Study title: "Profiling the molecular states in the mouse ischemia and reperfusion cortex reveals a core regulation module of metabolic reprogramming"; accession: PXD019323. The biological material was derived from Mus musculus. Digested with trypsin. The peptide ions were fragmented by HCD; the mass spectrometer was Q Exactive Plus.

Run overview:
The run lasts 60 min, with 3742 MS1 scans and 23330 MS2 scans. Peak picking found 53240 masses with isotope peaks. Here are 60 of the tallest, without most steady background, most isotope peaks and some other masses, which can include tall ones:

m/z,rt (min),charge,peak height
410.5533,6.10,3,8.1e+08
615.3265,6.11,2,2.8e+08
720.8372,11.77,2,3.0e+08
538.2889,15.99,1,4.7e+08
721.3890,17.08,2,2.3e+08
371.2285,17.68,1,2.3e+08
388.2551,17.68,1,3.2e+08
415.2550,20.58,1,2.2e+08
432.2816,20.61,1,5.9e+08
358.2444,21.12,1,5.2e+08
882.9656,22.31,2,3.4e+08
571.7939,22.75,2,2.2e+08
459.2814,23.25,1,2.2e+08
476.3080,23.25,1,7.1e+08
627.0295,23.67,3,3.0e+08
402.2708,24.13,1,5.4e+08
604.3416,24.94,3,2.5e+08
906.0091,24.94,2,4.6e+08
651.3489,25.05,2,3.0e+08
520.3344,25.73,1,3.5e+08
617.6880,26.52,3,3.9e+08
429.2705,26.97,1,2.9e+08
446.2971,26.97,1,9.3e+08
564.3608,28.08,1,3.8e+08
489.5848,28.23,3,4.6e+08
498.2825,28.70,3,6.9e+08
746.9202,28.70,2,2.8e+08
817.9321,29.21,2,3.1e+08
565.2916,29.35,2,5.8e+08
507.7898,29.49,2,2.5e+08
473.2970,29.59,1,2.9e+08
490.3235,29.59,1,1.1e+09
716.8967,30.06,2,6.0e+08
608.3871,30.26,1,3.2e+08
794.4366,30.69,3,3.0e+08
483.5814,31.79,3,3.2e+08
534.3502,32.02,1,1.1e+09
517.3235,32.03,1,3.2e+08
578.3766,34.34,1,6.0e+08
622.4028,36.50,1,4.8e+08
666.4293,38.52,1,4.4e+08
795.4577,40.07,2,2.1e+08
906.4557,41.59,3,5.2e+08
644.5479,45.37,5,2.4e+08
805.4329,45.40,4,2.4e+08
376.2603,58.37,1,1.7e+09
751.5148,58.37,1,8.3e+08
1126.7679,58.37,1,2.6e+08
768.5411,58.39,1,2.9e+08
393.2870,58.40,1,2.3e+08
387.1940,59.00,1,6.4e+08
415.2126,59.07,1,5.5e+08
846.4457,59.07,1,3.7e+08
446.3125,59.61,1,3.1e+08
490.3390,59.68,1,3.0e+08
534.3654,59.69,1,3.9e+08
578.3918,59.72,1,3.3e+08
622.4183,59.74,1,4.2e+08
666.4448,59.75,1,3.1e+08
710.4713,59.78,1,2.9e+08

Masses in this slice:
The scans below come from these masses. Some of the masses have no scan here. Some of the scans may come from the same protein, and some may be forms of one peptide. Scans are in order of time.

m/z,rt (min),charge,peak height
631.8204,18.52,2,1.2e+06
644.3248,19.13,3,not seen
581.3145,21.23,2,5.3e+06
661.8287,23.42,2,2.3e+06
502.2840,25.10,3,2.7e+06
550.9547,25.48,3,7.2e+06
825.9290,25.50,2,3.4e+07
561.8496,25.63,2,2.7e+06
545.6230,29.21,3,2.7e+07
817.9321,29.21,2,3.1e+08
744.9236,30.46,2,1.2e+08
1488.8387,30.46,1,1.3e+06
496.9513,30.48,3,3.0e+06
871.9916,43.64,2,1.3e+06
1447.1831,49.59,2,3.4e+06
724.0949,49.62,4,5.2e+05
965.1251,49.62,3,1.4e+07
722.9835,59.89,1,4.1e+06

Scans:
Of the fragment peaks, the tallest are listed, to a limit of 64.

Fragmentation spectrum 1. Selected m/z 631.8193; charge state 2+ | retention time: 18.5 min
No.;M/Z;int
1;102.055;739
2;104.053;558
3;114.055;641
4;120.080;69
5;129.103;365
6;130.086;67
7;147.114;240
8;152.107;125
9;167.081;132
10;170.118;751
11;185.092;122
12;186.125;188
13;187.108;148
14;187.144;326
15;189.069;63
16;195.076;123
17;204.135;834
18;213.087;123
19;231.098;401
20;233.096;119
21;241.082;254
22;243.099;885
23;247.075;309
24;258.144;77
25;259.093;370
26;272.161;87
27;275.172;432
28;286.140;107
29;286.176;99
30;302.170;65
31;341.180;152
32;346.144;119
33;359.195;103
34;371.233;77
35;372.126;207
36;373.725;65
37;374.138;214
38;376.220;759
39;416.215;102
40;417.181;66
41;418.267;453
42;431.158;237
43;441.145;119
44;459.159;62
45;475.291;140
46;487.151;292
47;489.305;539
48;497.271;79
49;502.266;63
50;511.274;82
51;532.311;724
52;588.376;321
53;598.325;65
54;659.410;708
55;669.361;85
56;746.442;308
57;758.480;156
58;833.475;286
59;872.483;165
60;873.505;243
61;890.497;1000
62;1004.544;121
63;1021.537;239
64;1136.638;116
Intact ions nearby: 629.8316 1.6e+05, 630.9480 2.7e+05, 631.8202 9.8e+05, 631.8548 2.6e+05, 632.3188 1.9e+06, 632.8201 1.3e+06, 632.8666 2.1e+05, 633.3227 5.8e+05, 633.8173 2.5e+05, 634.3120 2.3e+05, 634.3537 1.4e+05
Fragment matches: [(102.055, "a1"), (104.053, "imm. M"), (129.103, "y1-18"), (130.086, "y1-17"), (147.114, "y1"), (186.125, "y2-18"), (187.108, "y2-17"), (204.135, "y2"), (231.098, "a2"), (241.082, "b2-18"), (259.093, "b2"), (286.140, "internal DVA"), (286.176, "y5-17^2"), (346.144, "internal MDV"), (371.233, "y7-17^2"), (372.126, "b3-18"), (417.181, "internal MDVA"), (418.267, "y3"), (487.151, "b4-18"), (489.305, "y4"), (588.376, "y5"), (659.410, "y6"), (758.480, "y7"), (873.505, "y8"), (1004.544, "y9")]
Proposed peptide: EEMDVAVAK[hydroxyisobutyryl]GK
Conf.: 0.90
Alternative assignments: nothing close

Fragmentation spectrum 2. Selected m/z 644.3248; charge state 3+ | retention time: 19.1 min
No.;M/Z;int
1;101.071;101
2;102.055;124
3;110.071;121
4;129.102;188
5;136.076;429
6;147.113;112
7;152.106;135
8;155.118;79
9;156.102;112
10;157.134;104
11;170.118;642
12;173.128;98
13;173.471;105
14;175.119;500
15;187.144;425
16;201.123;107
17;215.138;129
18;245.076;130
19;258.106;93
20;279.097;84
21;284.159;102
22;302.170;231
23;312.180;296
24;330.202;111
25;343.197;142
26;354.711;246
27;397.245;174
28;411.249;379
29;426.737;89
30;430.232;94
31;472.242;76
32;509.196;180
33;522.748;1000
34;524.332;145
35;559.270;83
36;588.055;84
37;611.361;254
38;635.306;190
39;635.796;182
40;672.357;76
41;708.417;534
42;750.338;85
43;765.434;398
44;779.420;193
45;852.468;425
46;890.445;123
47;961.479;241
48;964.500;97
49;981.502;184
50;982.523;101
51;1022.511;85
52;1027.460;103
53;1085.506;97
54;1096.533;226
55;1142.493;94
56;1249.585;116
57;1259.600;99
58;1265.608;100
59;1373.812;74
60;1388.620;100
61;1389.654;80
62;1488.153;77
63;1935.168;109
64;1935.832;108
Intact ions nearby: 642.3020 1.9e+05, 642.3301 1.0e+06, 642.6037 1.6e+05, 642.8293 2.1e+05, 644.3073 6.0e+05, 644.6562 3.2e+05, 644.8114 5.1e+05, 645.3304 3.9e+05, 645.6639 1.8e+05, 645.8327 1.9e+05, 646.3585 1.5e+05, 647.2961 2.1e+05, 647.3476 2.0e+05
Fragment matches: [(101.071, "imm. Q"), (102.055, "imm. E"), (110.071, "imm. H"), (136.076, "imm. Y"), (173.128, "a2"), (175.119, "y1"), (201.123, "b2"), (245.076, "internal DE"), (258.106, "internal QE"), (279.097, "internal YD"), (284.159, "internal SK[hydroxyisobutyryl]-18"), (302.170, "internal SK[hydroxyisobutyryl]"), (312.180, "y2"), (343.197, "internal K[hydroxyisobutyryl]Q"), (354.711, "y6^2"), (397.245, "b3-18"), (411.249, "y3"), (426.737, "y8^2"), (430.232, "internal SK[hydroxyisobutyryl]Q"), (472.242, "internal K[hydroxyisobutyryl]QE"), (524.332, "y4"), (559.270, "internal SK[hydroxyisobutyryl]QE"), (611.361, "y5"), (635.306, "internal K[hydroxyisobutyryl]QEY"), (672.357, "b5"), (708.417, "y6"), (750.338, "y13-17^2"), (765.434, "y7"), (852.468, "y8"), (964.500, "y9-17"), (981.502, "y9"), (1096.533, "y10"), (1259.600, "y11"), (1388.620, "y12")]
Proposed peptide: ISK[hydroxyisobutyryl]QEYDESGPSIVHR
Conf.: 0.90
Alternative assignments: nothing close

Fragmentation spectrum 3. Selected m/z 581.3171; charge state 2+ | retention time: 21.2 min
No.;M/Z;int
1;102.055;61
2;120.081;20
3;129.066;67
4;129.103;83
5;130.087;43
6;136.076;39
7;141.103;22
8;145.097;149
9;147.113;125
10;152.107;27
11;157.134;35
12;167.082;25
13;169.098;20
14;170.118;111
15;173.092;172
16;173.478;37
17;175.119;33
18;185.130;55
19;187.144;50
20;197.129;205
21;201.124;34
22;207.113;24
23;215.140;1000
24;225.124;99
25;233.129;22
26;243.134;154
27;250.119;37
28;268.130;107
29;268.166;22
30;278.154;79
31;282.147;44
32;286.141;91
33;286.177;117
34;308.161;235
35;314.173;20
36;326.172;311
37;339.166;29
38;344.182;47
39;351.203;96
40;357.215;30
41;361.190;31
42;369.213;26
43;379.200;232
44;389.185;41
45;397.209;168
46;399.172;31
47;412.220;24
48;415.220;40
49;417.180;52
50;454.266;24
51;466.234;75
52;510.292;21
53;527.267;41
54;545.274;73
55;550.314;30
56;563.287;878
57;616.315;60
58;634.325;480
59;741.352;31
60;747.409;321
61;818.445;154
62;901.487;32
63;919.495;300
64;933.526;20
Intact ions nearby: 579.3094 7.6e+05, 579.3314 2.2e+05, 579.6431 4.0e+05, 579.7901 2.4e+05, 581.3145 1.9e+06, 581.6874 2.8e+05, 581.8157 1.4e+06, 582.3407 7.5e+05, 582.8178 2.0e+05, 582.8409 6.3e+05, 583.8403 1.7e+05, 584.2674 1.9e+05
Fragment matches: [(102.055, "a1"), (129.103, "y1-18"), (130.087, "y1-17"), (141.103, "internal AP-28"), (145.097, "internal TA-28"), (147.113, "y1"), (157.134, "internal AL-28"), (169.098, "internal AP"), (173.092, "internal TA"), (185.130, "internal AL"), (215.140, "a2"), (225.124, "b2-18"), (243.134, "b2"), (268.130, "internal PST-18"), (268.166, "internal ITA-18"), (278.154, "y2"), (282.147, "y5^2"), (286.141, "internal PST"), (286.177, "internal ITA"), (326.172, "b3-18"), (344.182, "b3"), (357.215, "internal TALA"), (361.190, "y3-18"), (369.213, "internal LAPS"), (379.200, "y3"), (397.209, "b4-18"), (415.220, "b4"), (417.180, "internal PSTM"), (466.234, "y4"), (510.292, "b5-18"), (545.274, "y5-18"), (563.287, "y5"), (616.315, "y6-18"), (634.325, "y6"), (747.409, "y7"), (818.445, "y8"), (901.487, "y9-18"), (919.495, "y9")]
Proposed peptide: EITALAPSTMK
Conf.: 0.99
Alternative assignments: nothing close

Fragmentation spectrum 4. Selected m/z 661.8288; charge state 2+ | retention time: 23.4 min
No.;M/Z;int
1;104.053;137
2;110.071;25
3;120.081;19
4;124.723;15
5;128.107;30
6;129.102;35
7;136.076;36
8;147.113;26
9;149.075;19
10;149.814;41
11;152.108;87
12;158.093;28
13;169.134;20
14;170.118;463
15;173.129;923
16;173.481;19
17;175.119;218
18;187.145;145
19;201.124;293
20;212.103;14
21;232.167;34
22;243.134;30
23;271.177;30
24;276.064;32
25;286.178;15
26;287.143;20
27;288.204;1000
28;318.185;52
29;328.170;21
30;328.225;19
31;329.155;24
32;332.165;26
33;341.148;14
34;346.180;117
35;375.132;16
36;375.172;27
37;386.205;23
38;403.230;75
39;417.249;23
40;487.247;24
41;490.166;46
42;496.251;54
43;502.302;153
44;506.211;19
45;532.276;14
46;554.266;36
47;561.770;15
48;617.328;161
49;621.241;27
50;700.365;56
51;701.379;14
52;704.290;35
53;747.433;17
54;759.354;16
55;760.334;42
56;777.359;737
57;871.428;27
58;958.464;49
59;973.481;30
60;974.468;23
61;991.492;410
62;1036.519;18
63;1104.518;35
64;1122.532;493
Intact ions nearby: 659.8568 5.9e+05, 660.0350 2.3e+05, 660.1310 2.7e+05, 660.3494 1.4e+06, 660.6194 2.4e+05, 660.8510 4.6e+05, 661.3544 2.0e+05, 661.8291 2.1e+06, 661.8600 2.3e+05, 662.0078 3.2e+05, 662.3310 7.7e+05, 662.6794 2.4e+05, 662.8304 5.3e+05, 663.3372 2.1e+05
Fragment matches: [(104.053, "imm. M"), (158.093, "y1-17"), (173.129, "a2"), (175.119, "y1"), (201.124, "b2"), (271.177, "y2-17"), (276.064, "internal C[Carbamidomethyl]D"), (288.204, "y2"), (318.185, "internal MK[hydroxyisobutyryl]-28"), (332.165, "b3"), (346.180, "internal MK[hydroxyisobutyryl]"), (375.132, "internal C[Carbamidomethyl]DV"), (375.172, "internal K[hydroxyisobutyryl]C[Carbamidomethyl]"), (386.205, "y3-17"), (403.230, "y3"), (487.247, "y7-18^2"), (496.251, "y7^2"), (502.302, "y4"), (506.211, "internal MK[hydroxyisobutyryl]C[Carbamidomethyl]"), (561.770, "y8^2"), (617.328, "y5"), (621.241, "internal MK[hydroxyisobutyryl]C[Carbamidomethyl]D"), (759.354, "y6-18"), (760.334, "y6-17"), (777.359, "y6"), (973.481, "y7-18"), (974.468, "y7-17"), (991.492, "y7"), (1104.518, "y8-18"), (1122.532, "y8")]
Proposed peptide: SIMK[hydroxyisobutyryl]C[Carbamidomethyl]DVDIR
Conf.: 0.90
Alternative assignments: nothing close

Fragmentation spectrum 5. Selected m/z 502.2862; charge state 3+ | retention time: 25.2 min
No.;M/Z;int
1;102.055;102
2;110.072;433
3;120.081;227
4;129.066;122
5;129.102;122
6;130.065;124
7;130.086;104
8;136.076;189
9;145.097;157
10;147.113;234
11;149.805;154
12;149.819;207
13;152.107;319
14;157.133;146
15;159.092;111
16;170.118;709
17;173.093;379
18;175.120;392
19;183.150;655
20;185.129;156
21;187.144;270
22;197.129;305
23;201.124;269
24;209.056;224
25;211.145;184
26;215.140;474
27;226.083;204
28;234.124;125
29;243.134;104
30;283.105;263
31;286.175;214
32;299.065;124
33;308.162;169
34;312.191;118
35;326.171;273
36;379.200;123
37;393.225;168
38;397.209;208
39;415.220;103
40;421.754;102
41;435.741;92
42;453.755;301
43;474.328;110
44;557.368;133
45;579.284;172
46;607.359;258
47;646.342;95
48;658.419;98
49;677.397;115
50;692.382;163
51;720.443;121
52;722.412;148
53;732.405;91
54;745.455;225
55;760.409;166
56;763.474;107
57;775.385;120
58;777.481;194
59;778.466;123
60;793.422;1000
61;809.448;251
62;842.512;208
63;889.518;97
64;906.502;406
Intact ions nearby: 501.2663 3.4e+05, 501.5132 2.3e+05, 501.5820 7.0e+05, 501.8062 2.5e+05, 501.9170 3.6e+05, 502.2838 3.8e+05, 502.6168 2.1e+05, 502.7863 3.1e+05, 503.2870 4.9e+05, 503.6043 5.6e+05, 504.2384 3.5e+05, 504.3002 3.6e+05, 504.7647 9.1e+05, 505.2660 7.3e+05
Relative to scan 3, the neutral mass is about 343.22 Da heavier. The peaks in common include scan 3's b2, b4 and y1. Moved by the same mass, divided by the ion's charge: that scan's y3 to 722.412 (y5 here), y4 to 809.448 (y6 here), y5 to 906.502 (y7 here), y5^2 to 453.755 (y7^2 here).
Fragment matches: [(102.055, "a1"), (129.102, "y1-18"), (130.086, "y1-17"), (147.113, "y1"), (215.140, "a2"), (243.134, "b2"), (286.175, "internal ITA"), (326.171, "b3-18"), (397.209, "b4-18"), (415.220, "b4"), (421.754, "y7-64^2"), (453.755, "y7^2"), (474.328, "y3"), (557.368, "y4-64"), (658.419, "y5-64"), (722.412, "y5"), (809.448, "y6"), (906.502, "y7")]
Proposed peptide: EITALAPSTM[Oxidation]K[hydroxyisobutyryl]IK
Conf.: 0.90
Alternative assignments: nothing close

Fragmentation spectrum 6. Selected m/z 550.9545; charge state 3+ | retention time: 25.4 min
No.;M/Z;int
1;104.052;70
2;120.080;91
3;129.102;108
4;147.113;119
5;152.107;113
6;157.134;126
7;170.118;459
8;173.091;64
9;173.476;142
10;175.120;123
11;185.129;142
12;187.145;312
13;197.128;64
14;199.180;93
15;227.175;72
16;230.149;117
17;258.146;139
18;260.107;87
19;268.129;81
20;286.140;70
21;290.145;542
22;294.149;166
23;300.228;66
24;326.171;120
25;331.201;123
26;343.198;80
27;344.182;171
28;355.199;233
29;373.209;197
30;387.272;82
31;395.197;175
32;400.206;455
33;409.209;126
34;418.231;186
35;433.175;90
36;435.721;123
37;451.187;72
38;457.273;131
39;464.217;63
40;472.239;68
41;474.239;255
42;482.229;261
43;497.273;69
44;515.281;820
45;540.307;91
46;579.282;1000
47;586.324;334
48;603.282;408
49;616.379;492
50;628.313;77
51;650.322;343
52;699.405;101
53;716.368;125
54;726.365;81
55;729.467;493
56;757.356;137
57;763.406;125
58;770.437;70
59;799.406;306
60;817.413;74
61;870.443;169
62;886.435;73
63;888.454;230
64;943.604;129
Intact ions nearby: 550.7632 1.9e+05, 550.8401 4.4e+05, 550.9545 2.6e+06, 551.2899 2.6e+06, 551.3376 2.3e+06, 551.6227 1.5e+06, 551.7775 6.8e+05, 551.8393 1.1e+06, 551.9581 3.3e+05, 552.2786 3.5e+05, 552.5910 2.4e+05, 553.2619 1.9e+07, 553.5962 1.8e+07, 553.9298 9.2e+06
Fragment matches: [(104.052, "imm. M"), (129.102, "y1-18"), (147.113, "y1"), (157.134, "internal AL-28"), (173.091, "internal TA"), (185.129, "internal AL"), (230.149, "y2-64"), (258.146, "y5-64^2"), (260.107, "b2"), (268.129, "internal PST-18"), (286.140, "internal PST"), (290.145, "y5^2"), (294.149, "y2"), (326.171, "internal K[hydroxyisobutyryl]E-18"), (331.201, "y3-64"), (343.198, "internal QK[hydroxyisobutyryl]"), (344.182, "internal K[hydroxyisobutyryl]E"), (395.197, "y3"), (400.206, "b6-18^2"), (409.209, "b6^2"), (418.231, "y4-64"), (433.175, "internal PSTM[Oxidation]"), (435.721, "b7-18^2"), (464.217, "y4-18"), (472.239, "internal QK[hydroxyisobutyryl]E"), (474.239, "b3"), (482.229, "y4"), (515.281, "y5-64"), (579.282, "y5"), (586.324, "y6-64"), (603.282, "b4"), (650.322, "y6"), (699.405, "y7-64"), (716.368, "b5"), (763.406, "y7"), (799.406, "b6-18"), (817.413, "b6"), (870.443, "b7-18"), (888.454, "b7")]
Proposed peptide: MQK[hydroxyisobutyryl]EITALAPSTM[Oxidation]K
Conf.: 0.85
Alternative assignments: nothing close

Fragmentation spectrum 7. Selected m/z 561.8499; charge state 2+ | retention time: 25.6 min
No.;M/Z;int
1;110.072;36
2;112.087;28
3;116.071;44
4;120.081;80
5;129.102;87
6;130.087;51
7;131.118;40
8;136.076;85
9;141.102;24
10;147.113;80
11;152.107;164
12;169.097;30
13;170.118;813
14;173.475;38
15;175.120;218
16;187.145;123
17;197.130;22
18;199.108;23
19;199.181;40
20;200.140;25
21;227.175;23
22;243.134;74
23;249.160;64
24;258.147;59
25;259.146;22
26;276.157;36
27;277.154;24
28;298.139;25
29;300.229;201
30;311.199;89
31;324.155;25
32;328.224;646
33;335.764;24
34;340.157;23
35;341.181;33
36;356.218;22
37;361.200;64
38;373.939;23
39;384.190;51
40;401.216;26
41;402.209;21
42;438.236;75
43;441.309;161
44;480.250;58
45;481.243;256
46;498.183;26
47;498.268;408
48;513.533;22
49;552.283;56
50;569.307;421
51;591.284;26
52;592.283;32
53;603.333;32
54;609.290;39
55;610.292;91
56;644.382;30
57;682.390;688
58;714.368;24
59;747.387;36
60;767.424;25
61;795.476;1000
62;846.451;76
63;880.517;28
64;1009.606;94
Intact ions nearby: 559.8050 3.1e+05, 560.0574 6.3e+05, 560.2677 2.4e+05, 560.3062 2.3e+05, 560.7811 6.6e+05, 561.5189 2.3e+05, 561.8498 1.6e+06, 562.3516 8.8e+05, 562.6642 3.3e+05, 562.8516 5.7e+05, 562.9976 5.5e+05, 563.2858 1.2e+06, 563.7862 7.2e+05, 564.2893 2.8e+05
Fragment matches: [(112.087, "imm. R-17"), (141.102, "internal AP-28"), (169.097, "internal AP"), (175.120, "y1"), (199.181, "internal II-28"), (227.175, "internal II"), (300.229, "a2"), (311.199, "b2-17"), (324.155, "internal PPE"), (328.224, "b2"), (384.190, "y3-17"), (401.216, "y3"), (441.309, "b3"), (481.243, "y4-17"), (498.268, "y4"), (552.283, "y5-17"), (569.307, "y5"), (682.390, "y6"), (795.476, "y7"), (1009.606, "y8")]
Proposed peptide: IK[hydroxyisobutyryl]IIAPPER
Conf.: 0.90
Alternative assignments: nothing close

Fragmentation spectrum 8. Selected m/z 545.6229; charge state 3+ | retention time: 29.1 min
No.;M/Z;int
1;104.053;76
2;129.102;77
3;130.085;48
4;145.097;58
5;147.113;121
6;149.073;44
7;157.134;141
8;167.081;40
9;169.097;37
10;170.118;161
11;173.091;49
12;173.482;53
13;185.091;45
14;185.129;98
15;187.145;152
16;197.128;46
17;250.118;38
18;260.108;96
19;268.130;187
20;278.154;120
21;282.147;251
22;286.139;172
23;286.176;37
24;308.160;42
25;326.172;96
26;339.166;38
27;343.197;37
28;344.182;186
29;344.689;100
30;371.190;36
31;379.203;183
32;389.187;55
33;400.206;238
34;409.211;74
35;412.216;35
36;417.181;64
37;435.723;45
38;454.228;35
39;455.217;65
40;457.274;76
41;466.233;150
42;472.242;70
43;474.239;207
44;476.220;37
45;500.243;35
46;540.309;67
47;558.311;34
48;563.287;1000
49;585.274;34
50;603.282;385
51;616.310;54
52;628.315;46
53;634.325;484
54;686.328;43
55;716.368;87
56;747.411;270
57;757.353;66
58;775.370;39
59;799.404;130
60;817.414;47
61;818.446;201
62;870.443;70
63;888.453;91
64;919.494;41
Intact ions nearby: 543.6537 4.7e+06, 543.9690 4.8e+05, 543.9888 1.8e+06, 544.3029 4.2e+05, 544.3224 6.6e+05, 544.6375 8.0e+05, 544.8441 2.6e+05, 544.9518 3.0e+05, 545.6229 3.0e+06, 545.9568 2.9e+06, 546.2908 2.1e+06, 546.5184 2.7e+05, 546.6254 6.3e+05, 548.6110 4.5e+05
Compared with scan 6, this peptide measures about 15.99 Da lighter. Recurring here: scan 6's b2, b3, b4, b5, b6, b6^2, b7 and y1. Moved by the same mass, divided by the ion's charge: that scan's y2 to 278.154, y3 to 379.203, y4 to 466.233, y5 to 563.287, y5^2 to 282.147.
Fragment matches: [(104.053, "imm. M"), (129.102, "y1-18"), (130.085, "y1-17"), (145.097, "internal TA-28"), (147.113, "y1"), (157.134, "internal AL-28"), (167.081, "internal PS-18"), (169.097, "internal AP"), (173.091, "internal TA"), (185.091, "internal PS"), (185.129, "internal AL"), (260.108, "b2"), (268.130, "internal PST-18"), (278.154, "y2"), (282.147, "y5^2"), (286.139, "internal PST"), (286.176, "internal ITA"), (326.172, "internal K[hydroxyisobutyryl]E-18"), (343.197, "internal QK[hydroxyisobutyryl]"), (344.182, "internal K[hydroxyisobutyryl]E"), (379.203, "y3"), (400.206, "b6-18^2"), (409.211, "b6^2"), (417.181, "internal PSTM"), (435.723, "b7-18^2"), (454.228, "internal QK[hydroxyisobutyryl]E-18"), (466.233, "y4"), (472.242, "internal QK[hydroxyisobutyryl]E"), (474.239, "b3"), (563.287, "y5"), (585.274, "b4-18"), (603.282, "b4"), (616.310, "y6-18"), (634.325, "y6"), (716.368, "b5"), (747.411, "y7"), (799.404, "b6-18"), (817.414, "b6"), (818.446, "y8"), (870.443, "b7-18"), (888.453, "b7"), (919.494, "y9")]
Proposed peptide: MQK[hydroxyisobutyryl]EITALAPSTMK
Conf.: 0.90
Alternative assignments: nothing close

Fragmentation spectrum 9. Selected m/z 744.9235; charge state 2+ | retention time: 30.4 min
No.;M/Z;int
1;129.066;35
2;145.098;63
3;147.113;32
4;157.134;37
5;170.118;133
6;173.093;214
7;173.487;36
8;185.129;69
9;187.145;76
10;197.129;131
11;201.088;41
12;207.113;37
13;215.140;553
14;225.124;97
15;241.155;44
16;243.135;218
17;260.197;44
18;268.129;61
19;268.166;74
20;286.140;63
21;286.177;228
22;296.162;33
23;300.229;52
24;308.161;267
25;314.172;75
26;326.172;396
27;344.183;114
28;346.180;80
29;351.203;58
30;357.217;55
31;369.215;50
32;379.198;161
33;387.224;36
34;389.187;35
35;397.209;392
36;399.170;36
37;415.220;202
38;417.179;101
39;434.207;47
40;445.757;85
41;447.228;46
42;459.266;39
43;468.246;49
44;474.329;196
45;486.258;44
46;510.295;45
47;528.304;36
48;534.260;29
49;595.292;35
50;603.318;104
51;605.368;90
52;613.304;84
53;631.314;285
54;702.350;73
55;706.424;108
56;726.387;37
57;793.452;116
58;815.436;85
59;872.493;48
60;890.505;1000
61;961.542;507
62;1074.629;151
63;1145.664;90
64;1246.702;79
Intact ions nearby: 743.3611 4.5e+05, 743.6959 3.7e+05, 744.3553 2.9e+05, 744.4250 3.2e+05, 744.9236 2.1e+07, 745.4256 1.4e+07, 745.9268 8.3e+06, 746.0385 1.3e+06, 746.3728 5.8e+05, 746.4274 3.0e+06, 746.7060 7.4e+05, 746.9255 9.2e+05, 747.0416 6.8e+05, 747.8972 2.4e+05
Against scan 5, the neutral mass is about 16.00 Da lighter. Shared peaks include scan 5's b2, b4, y1 and y3. Shifted by that mass, divided by the ion's charge: that scan's y5 to 706.424, y6 to 793.452, y7 to 890.505, y7^2 to 445.757.
Fragment matches: [(145.098, "internal TA-28"), (147.113, "y1"), (157.134, "internal AL-28"), (173.093, "internal TA"), (185.129, "internal AL"), (215.140, "a2"), (225.124, "b2-18"), (243.135, "b2"), (260.197, "y2"), (268.129, "internal PST-18"), (268.166, "internal ITA-18"), (286.140, "internal PST"), (286.177, "internal ITA"), (326.172, "b3-18"), (344.183, "b3"), (346.180, "internal MK[hydroxyisobutyryl]"), (357.217, "internal TALA"), (369.215, "internal LAPS"), (387.224, "a4"), (397.209, "b4-18"), (415.220, "b4"), (417.179, "internal PSTM"), (445.757, "y7^2"), (447.228, "internal TMK[hydroxyisobutyryl]"), (459.266, "internal MK[hydroxyisobutyryl]I"), (474.329, "y3"), (510.295, "b5-18"), (528.304, "b5"), (534.260, "internal STMK[hydroxyisobutyryl]"), (605.368, "y4"), (631.314, "internal PSTMK[hydroxyisobutyryl]"), (706.424, "y5"), (793.452, "y6"), (872.493, "y7-18"), (890.505, "y7"), (961.542, "y8"), (1074.629, "y9"), (1145.664, "y10"), (1246.702, "y11")]
Proposed peptide: EITALAPSTMK[hydroxyisobutyryl]IK
Conf.: 0.90
Alternative assignments: nothing close

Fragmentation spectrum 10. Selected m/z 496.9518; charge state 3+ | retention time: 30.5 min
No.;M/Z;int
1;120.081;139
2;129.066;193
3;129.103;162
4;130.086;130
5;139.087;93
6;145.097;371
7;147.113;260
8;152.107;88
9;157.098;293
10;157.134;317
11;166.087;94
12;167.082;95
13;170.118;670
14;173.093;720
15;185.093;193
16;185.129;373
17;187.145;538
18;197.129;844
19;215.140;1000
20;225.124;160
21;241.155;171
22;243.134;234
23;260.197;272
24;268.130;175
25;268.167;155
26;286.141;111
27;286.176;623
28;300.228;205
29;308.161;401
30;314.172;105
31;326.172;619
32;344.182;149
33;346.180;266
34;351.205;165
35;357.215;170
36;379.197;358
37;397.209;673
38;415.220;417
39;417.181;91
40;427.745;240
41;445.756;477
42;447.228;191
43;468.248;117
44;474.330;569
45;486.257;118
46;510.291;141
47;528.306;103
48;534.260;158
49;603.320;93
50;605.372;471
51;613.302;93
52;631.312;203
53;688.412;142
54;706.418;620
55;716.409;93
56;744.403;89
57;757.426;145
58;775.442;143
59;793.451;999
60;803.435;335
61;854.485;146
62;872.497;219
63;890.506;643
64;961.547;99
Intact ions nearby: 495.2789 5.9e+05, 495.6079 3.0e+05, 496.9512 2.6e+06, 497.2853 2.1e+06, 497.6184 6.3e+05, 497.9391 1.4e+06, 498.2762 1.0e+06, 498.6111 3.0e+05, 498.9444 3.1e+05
The same neutral mass as scan 9, in a different charge state and at about the same time. Recurring here: that scan's y2, y3, y4, y5, y6, y7, y7^2 and y8.
Fragment matches: [(129.103, "y1-18"), (130.086, "y1-17"), (145.097, "internal TA-28"), (147.113, "y1"), (157.098, "internal PS-28"), (157.134, "internal AL-28"), (167.082, "internal PS-18"), (173.093, "internal TA"), (185.093, "internal PS"), (185.129, "internal AL"), (215.140, "a2"), (225.124, "b2-18"), (243.134, "b2"), (260.197, "y2"), (268.130, "internal PST-18"), (268.167, "internal ITA-18"), (286.141, "internal PST"), (286.176, "internal ITA"), (326.172, "b3-18"), (344.182, "b3"), (346.180, "internal MK[hydroxyisobutyryl]"), (357.215, "internal TALA"), (397.209, "b4-18"), (415.220, "b4"), (417.181, "internal PSTM"), (445.756, "y7^2"), (447.228, "internal TMK[hydroxyisobutyryl]"), (474.330, "y3"), (510.291, "b5-18"), (528.306, "b5"), (534.260, "internal STMK[hydroxyisobutyryl]"), (605.372, "y4"), (631.312, "internal PSTMK[hydroxyisobutyryl]"), (688.412, "y5-18"), (706.418, "y5"), (744.403, "internal PSTMK[hydroxyisobutyryl]I"), (775.442, "y6-18"), (793.451, "y6"), (872.497, "y7-18"), (890.506, "y7"), (961.547, "y8")]
Proposed peptide: EITALAPSTMK[hydroxyisobutyryl]IK
Conf.: 0.90
Alternative assignments: nothing close

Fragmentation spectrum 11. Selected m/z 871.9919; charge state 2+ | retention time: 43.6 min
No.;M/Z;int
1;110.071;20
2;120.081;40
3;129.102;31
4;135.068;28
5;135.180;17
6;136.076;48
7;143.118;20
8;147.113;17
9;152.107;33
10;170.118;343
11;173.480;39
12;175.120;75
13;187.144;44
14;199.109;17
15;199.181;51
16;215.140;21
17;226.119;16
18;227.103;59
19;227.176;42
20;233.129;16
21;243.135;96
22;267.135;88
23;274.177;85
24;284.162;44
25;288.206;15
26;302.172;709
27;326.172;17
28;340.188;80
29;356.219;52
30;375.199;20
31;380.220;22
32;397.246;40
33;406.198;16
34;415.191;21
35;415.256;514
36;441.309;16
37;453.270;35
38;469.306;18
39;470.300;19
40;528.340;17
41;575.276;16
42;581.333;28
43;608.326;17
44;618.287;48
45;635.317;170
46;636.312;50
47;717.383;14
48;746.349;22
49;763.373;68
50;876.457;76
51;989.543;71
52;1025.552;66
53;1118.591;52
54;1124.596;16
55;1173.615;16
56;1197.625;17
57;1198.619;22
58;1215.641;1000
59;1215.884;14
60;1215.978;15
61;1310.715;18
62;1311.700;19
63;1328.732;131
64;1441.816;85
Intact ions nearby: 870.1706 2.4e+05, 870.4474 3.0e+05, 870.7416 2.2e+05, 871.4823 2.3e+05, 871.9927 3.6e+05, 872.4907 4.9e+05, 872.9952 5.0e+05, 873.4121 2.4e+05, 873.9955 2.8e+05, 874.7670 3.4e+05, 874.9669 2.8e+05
Fragment matches: [(136.076, "imm. Y"), (175.120, "y1"), (199.109, "internal PE-28"), (199.181, "internal LL-28"), (215.140, "internal EL-28"), (226.119, "internal QP"), (227.103, "internal PE"), (227.176, "internal LL"), (243.135, "internal EL"), (274.177, "a2"), (284.162, "b2-18"), (302.172, "b2"), (340.188, "internal LPE"), (356.219, "internal ELL"), (375.199, "y3"), (397.246, "b3-18"), (415.256, "b3"), (441.309, "internal K[hydroxyisobutyryl]LL"), (453.270, "internal LLPE"), (528.340, "b4"), (581.333, "internal PELLQ"), (608.326, "y10^2"), (618.287, "y5-17"), (635.317, "y5"), (746.349, "y6-17"), (763.373, "y6"), (876.457, "y7"), (989.543, "y8"), (1118.591, "y9"), (1197.625, "y10-18"), (1198.619, "y10-17"), (1215.641, "y10"), (1310.715, "y11-18"), (1311.700, "y11-17"), (1328.732, "y11"), (1441.816, "y12")]
Proposed peptide: SK[hydroxyisobutyryl]LLPELLQPYAER
Conf.: 0.90
Alternative assignments: nothing close

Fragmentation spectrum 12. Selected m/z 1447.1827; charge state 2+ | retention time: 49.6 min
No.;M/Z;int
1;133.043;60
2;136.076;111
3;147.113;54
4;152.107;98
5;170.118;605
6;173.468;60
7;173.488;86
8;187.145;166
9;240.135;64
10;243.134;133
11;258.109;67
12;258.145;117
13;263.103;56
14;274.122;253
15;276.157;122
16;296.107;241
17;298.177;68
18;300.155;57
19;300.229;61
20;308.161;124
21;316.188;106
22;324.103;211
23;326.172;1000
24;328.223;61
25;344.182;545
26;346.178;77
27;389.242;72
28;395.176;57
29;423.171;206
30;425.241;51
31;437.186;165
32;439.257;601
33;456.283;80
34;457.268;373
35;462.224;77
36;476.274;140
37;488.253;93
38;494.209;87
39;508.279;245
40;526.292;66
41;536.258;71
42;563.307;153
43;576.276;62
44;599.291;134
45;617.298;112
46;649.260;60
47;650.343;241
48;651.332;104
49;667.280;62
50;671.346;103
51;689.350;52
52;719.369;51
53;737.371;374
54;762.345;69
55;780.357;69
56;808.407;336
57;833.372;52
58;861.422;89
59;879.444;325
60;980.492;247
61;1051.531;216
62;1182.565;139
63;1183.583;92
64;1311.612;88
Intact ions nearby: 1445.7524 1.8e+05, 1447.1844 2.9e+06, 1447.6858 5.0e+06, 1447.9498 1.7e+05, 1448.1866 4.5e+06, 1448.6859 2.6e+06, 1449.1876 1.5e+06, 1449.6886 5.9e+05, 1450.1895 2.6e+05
Fragment matches: [(133.043, "imm. C(cam)"), (136.076, "imm. Y"), (147.113, "y1"), (243.134, "internal LE"), (258.109, "internal EQ"), (258.145, "y2-18"), (263.103, "internal DF"), (274.122, "internal LC[Carbamidomethyl]"), (276.157, "y2"), (296.107, "internal C[Carbamidomethyl]Y-28"), (300.155, "internal ALD"), (300.229, "internal K[hydroxyisobutyryl]L-28"), (316.188, "a2"), (324.103, "internal C[Carbamidomethyl]Y"), (326.172, "b2-18"), (328.223, "internal K[hydroxyisobutyryl]L"), (344.182, "b2"), (389.242, "y3"), (423.171, "internal C[Carbamidomethyl]YV"), (437.186, "internal LC[Carbamidomethyl]Y"), (439.257, "b3-18"), (457.268, "b3"), (476.274, "y4"), (488.253, "internal K[hydroxyisobutyryl]LC[Carbamidomethyl]"), (494.209, "internal C[Carbamidomethyl]YVA"), (536.258, "internal LC[Carbamidomethyl]YV"), (563.307, "y5"), (599.291, "b4-18"), (617.298, "b4"), (650.343, "y6"), (719.369, "y7-18"), (737.371, "y7"), (762.345, "b5-18"), (780.357, "b5"), (808.407, "y8"), (861.422, "b6-18"), (980.492, "y10"), (1051.531, "y11"), (1182.565, "y12"), (1311.612, "y13")]
Proposed peptide: EK[hydroxyisobutyryl]LC[Carbamidomethyl]YVALDFEQEMATAASSSSLEK
Conf.: 0.90
Alternative assignments: nothing close

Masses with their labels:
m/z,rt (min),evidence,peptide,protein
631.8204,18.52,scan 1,EEMDVAVAK[hydroxyisobutyryl]GK,Coasy
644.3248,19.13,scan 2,ISK[hydroxyisobutyryl]QEYDESGPSIVHR,Actg1 (or a close relative)
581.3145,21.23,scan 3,EITALAPSTMK,Actg1 (or a close relative)
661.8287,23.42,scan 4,SIMK[hydroxyisobutyryl]C[Carbamidomethyl]DVDIR,Actg1 (or a close relative)
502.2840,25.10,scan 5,EITALAPSTM[Oxidation]K[hydroxyisobutyryl]IK,Actg1 (or a close relative)
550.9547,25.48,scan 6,MQK[hydroxyisobutyryl]EITALAPSTM[Oxidation]K,Actg1 (or a close relative)
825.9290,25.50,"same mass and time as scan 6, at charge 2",MQK[hydroxyisobutyryl]EITALAPSTM[Oxidation]K,Actg1 (or a close relative)
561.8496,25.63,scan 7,IK[hydroxyisobutyryl]IIAPPER,Actg1 (or a close relative)
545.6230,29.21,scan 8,MQK[hydroxyisobutyryl]EITALAPSTMK,Actg1 (or a close relative)
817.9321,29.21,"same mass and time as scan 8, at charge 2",MQK[hydroxyisobutyryl]EITALAPSTMK,Actg1 (or a close relative)
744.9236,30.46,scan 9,EITALAPSTMK[hydroxyisobutyryl]IK,Actg1 (or a close relative)
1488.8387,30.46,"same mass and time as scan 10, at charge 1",EITALAPSTMK[hydroxyisobutyryl]IK,Actg1 (or a close relative)
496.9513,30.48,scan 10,EITALAPSTMK[hydroxyisobutyryl]IK,Actg1 (or a close relative)
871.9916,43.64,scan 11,SK[hydroxyisobutyryl]LLPELLQPYAER,Coasy
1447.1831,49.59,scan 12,EK[hydroxyisobutyryl]LC[Carbamidomethyl]YVALDFEQEMATAASSSSLEK,Actg1 (or a close relative)
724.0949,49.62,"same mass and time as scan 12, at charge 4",EK[hydroxyisobutyryl]LC[Carbamidomethyl]YVALDFEQEMATAASSSSLEK,Actg1 (or a close relative)
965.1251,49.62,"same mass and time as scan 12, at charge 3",EK[hydroxyisobutyryl]LC[Carbamidomethyl]YVALDFEQEMATAASSSSLEK,Actg1 (or a close relative)
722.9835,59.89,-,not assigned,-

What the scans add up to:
- Scans 1 and 11: 2 peptides of Bifunctional coenzyme A synthase (Coasy, Q9DBL7). These scans cover residues 233-246 and 453-463 of its 563 residues.
- Scans 2, 3, 4, 5, 6, 7, 8, 9, 10 and 12: 7 peptides of Actin, cytoplasmic 2 (Actg1, P63260). These scans cover residues 214-238, 281-290, 313-335 and 357-372 of its 375 residues. Each could also come from a close relative.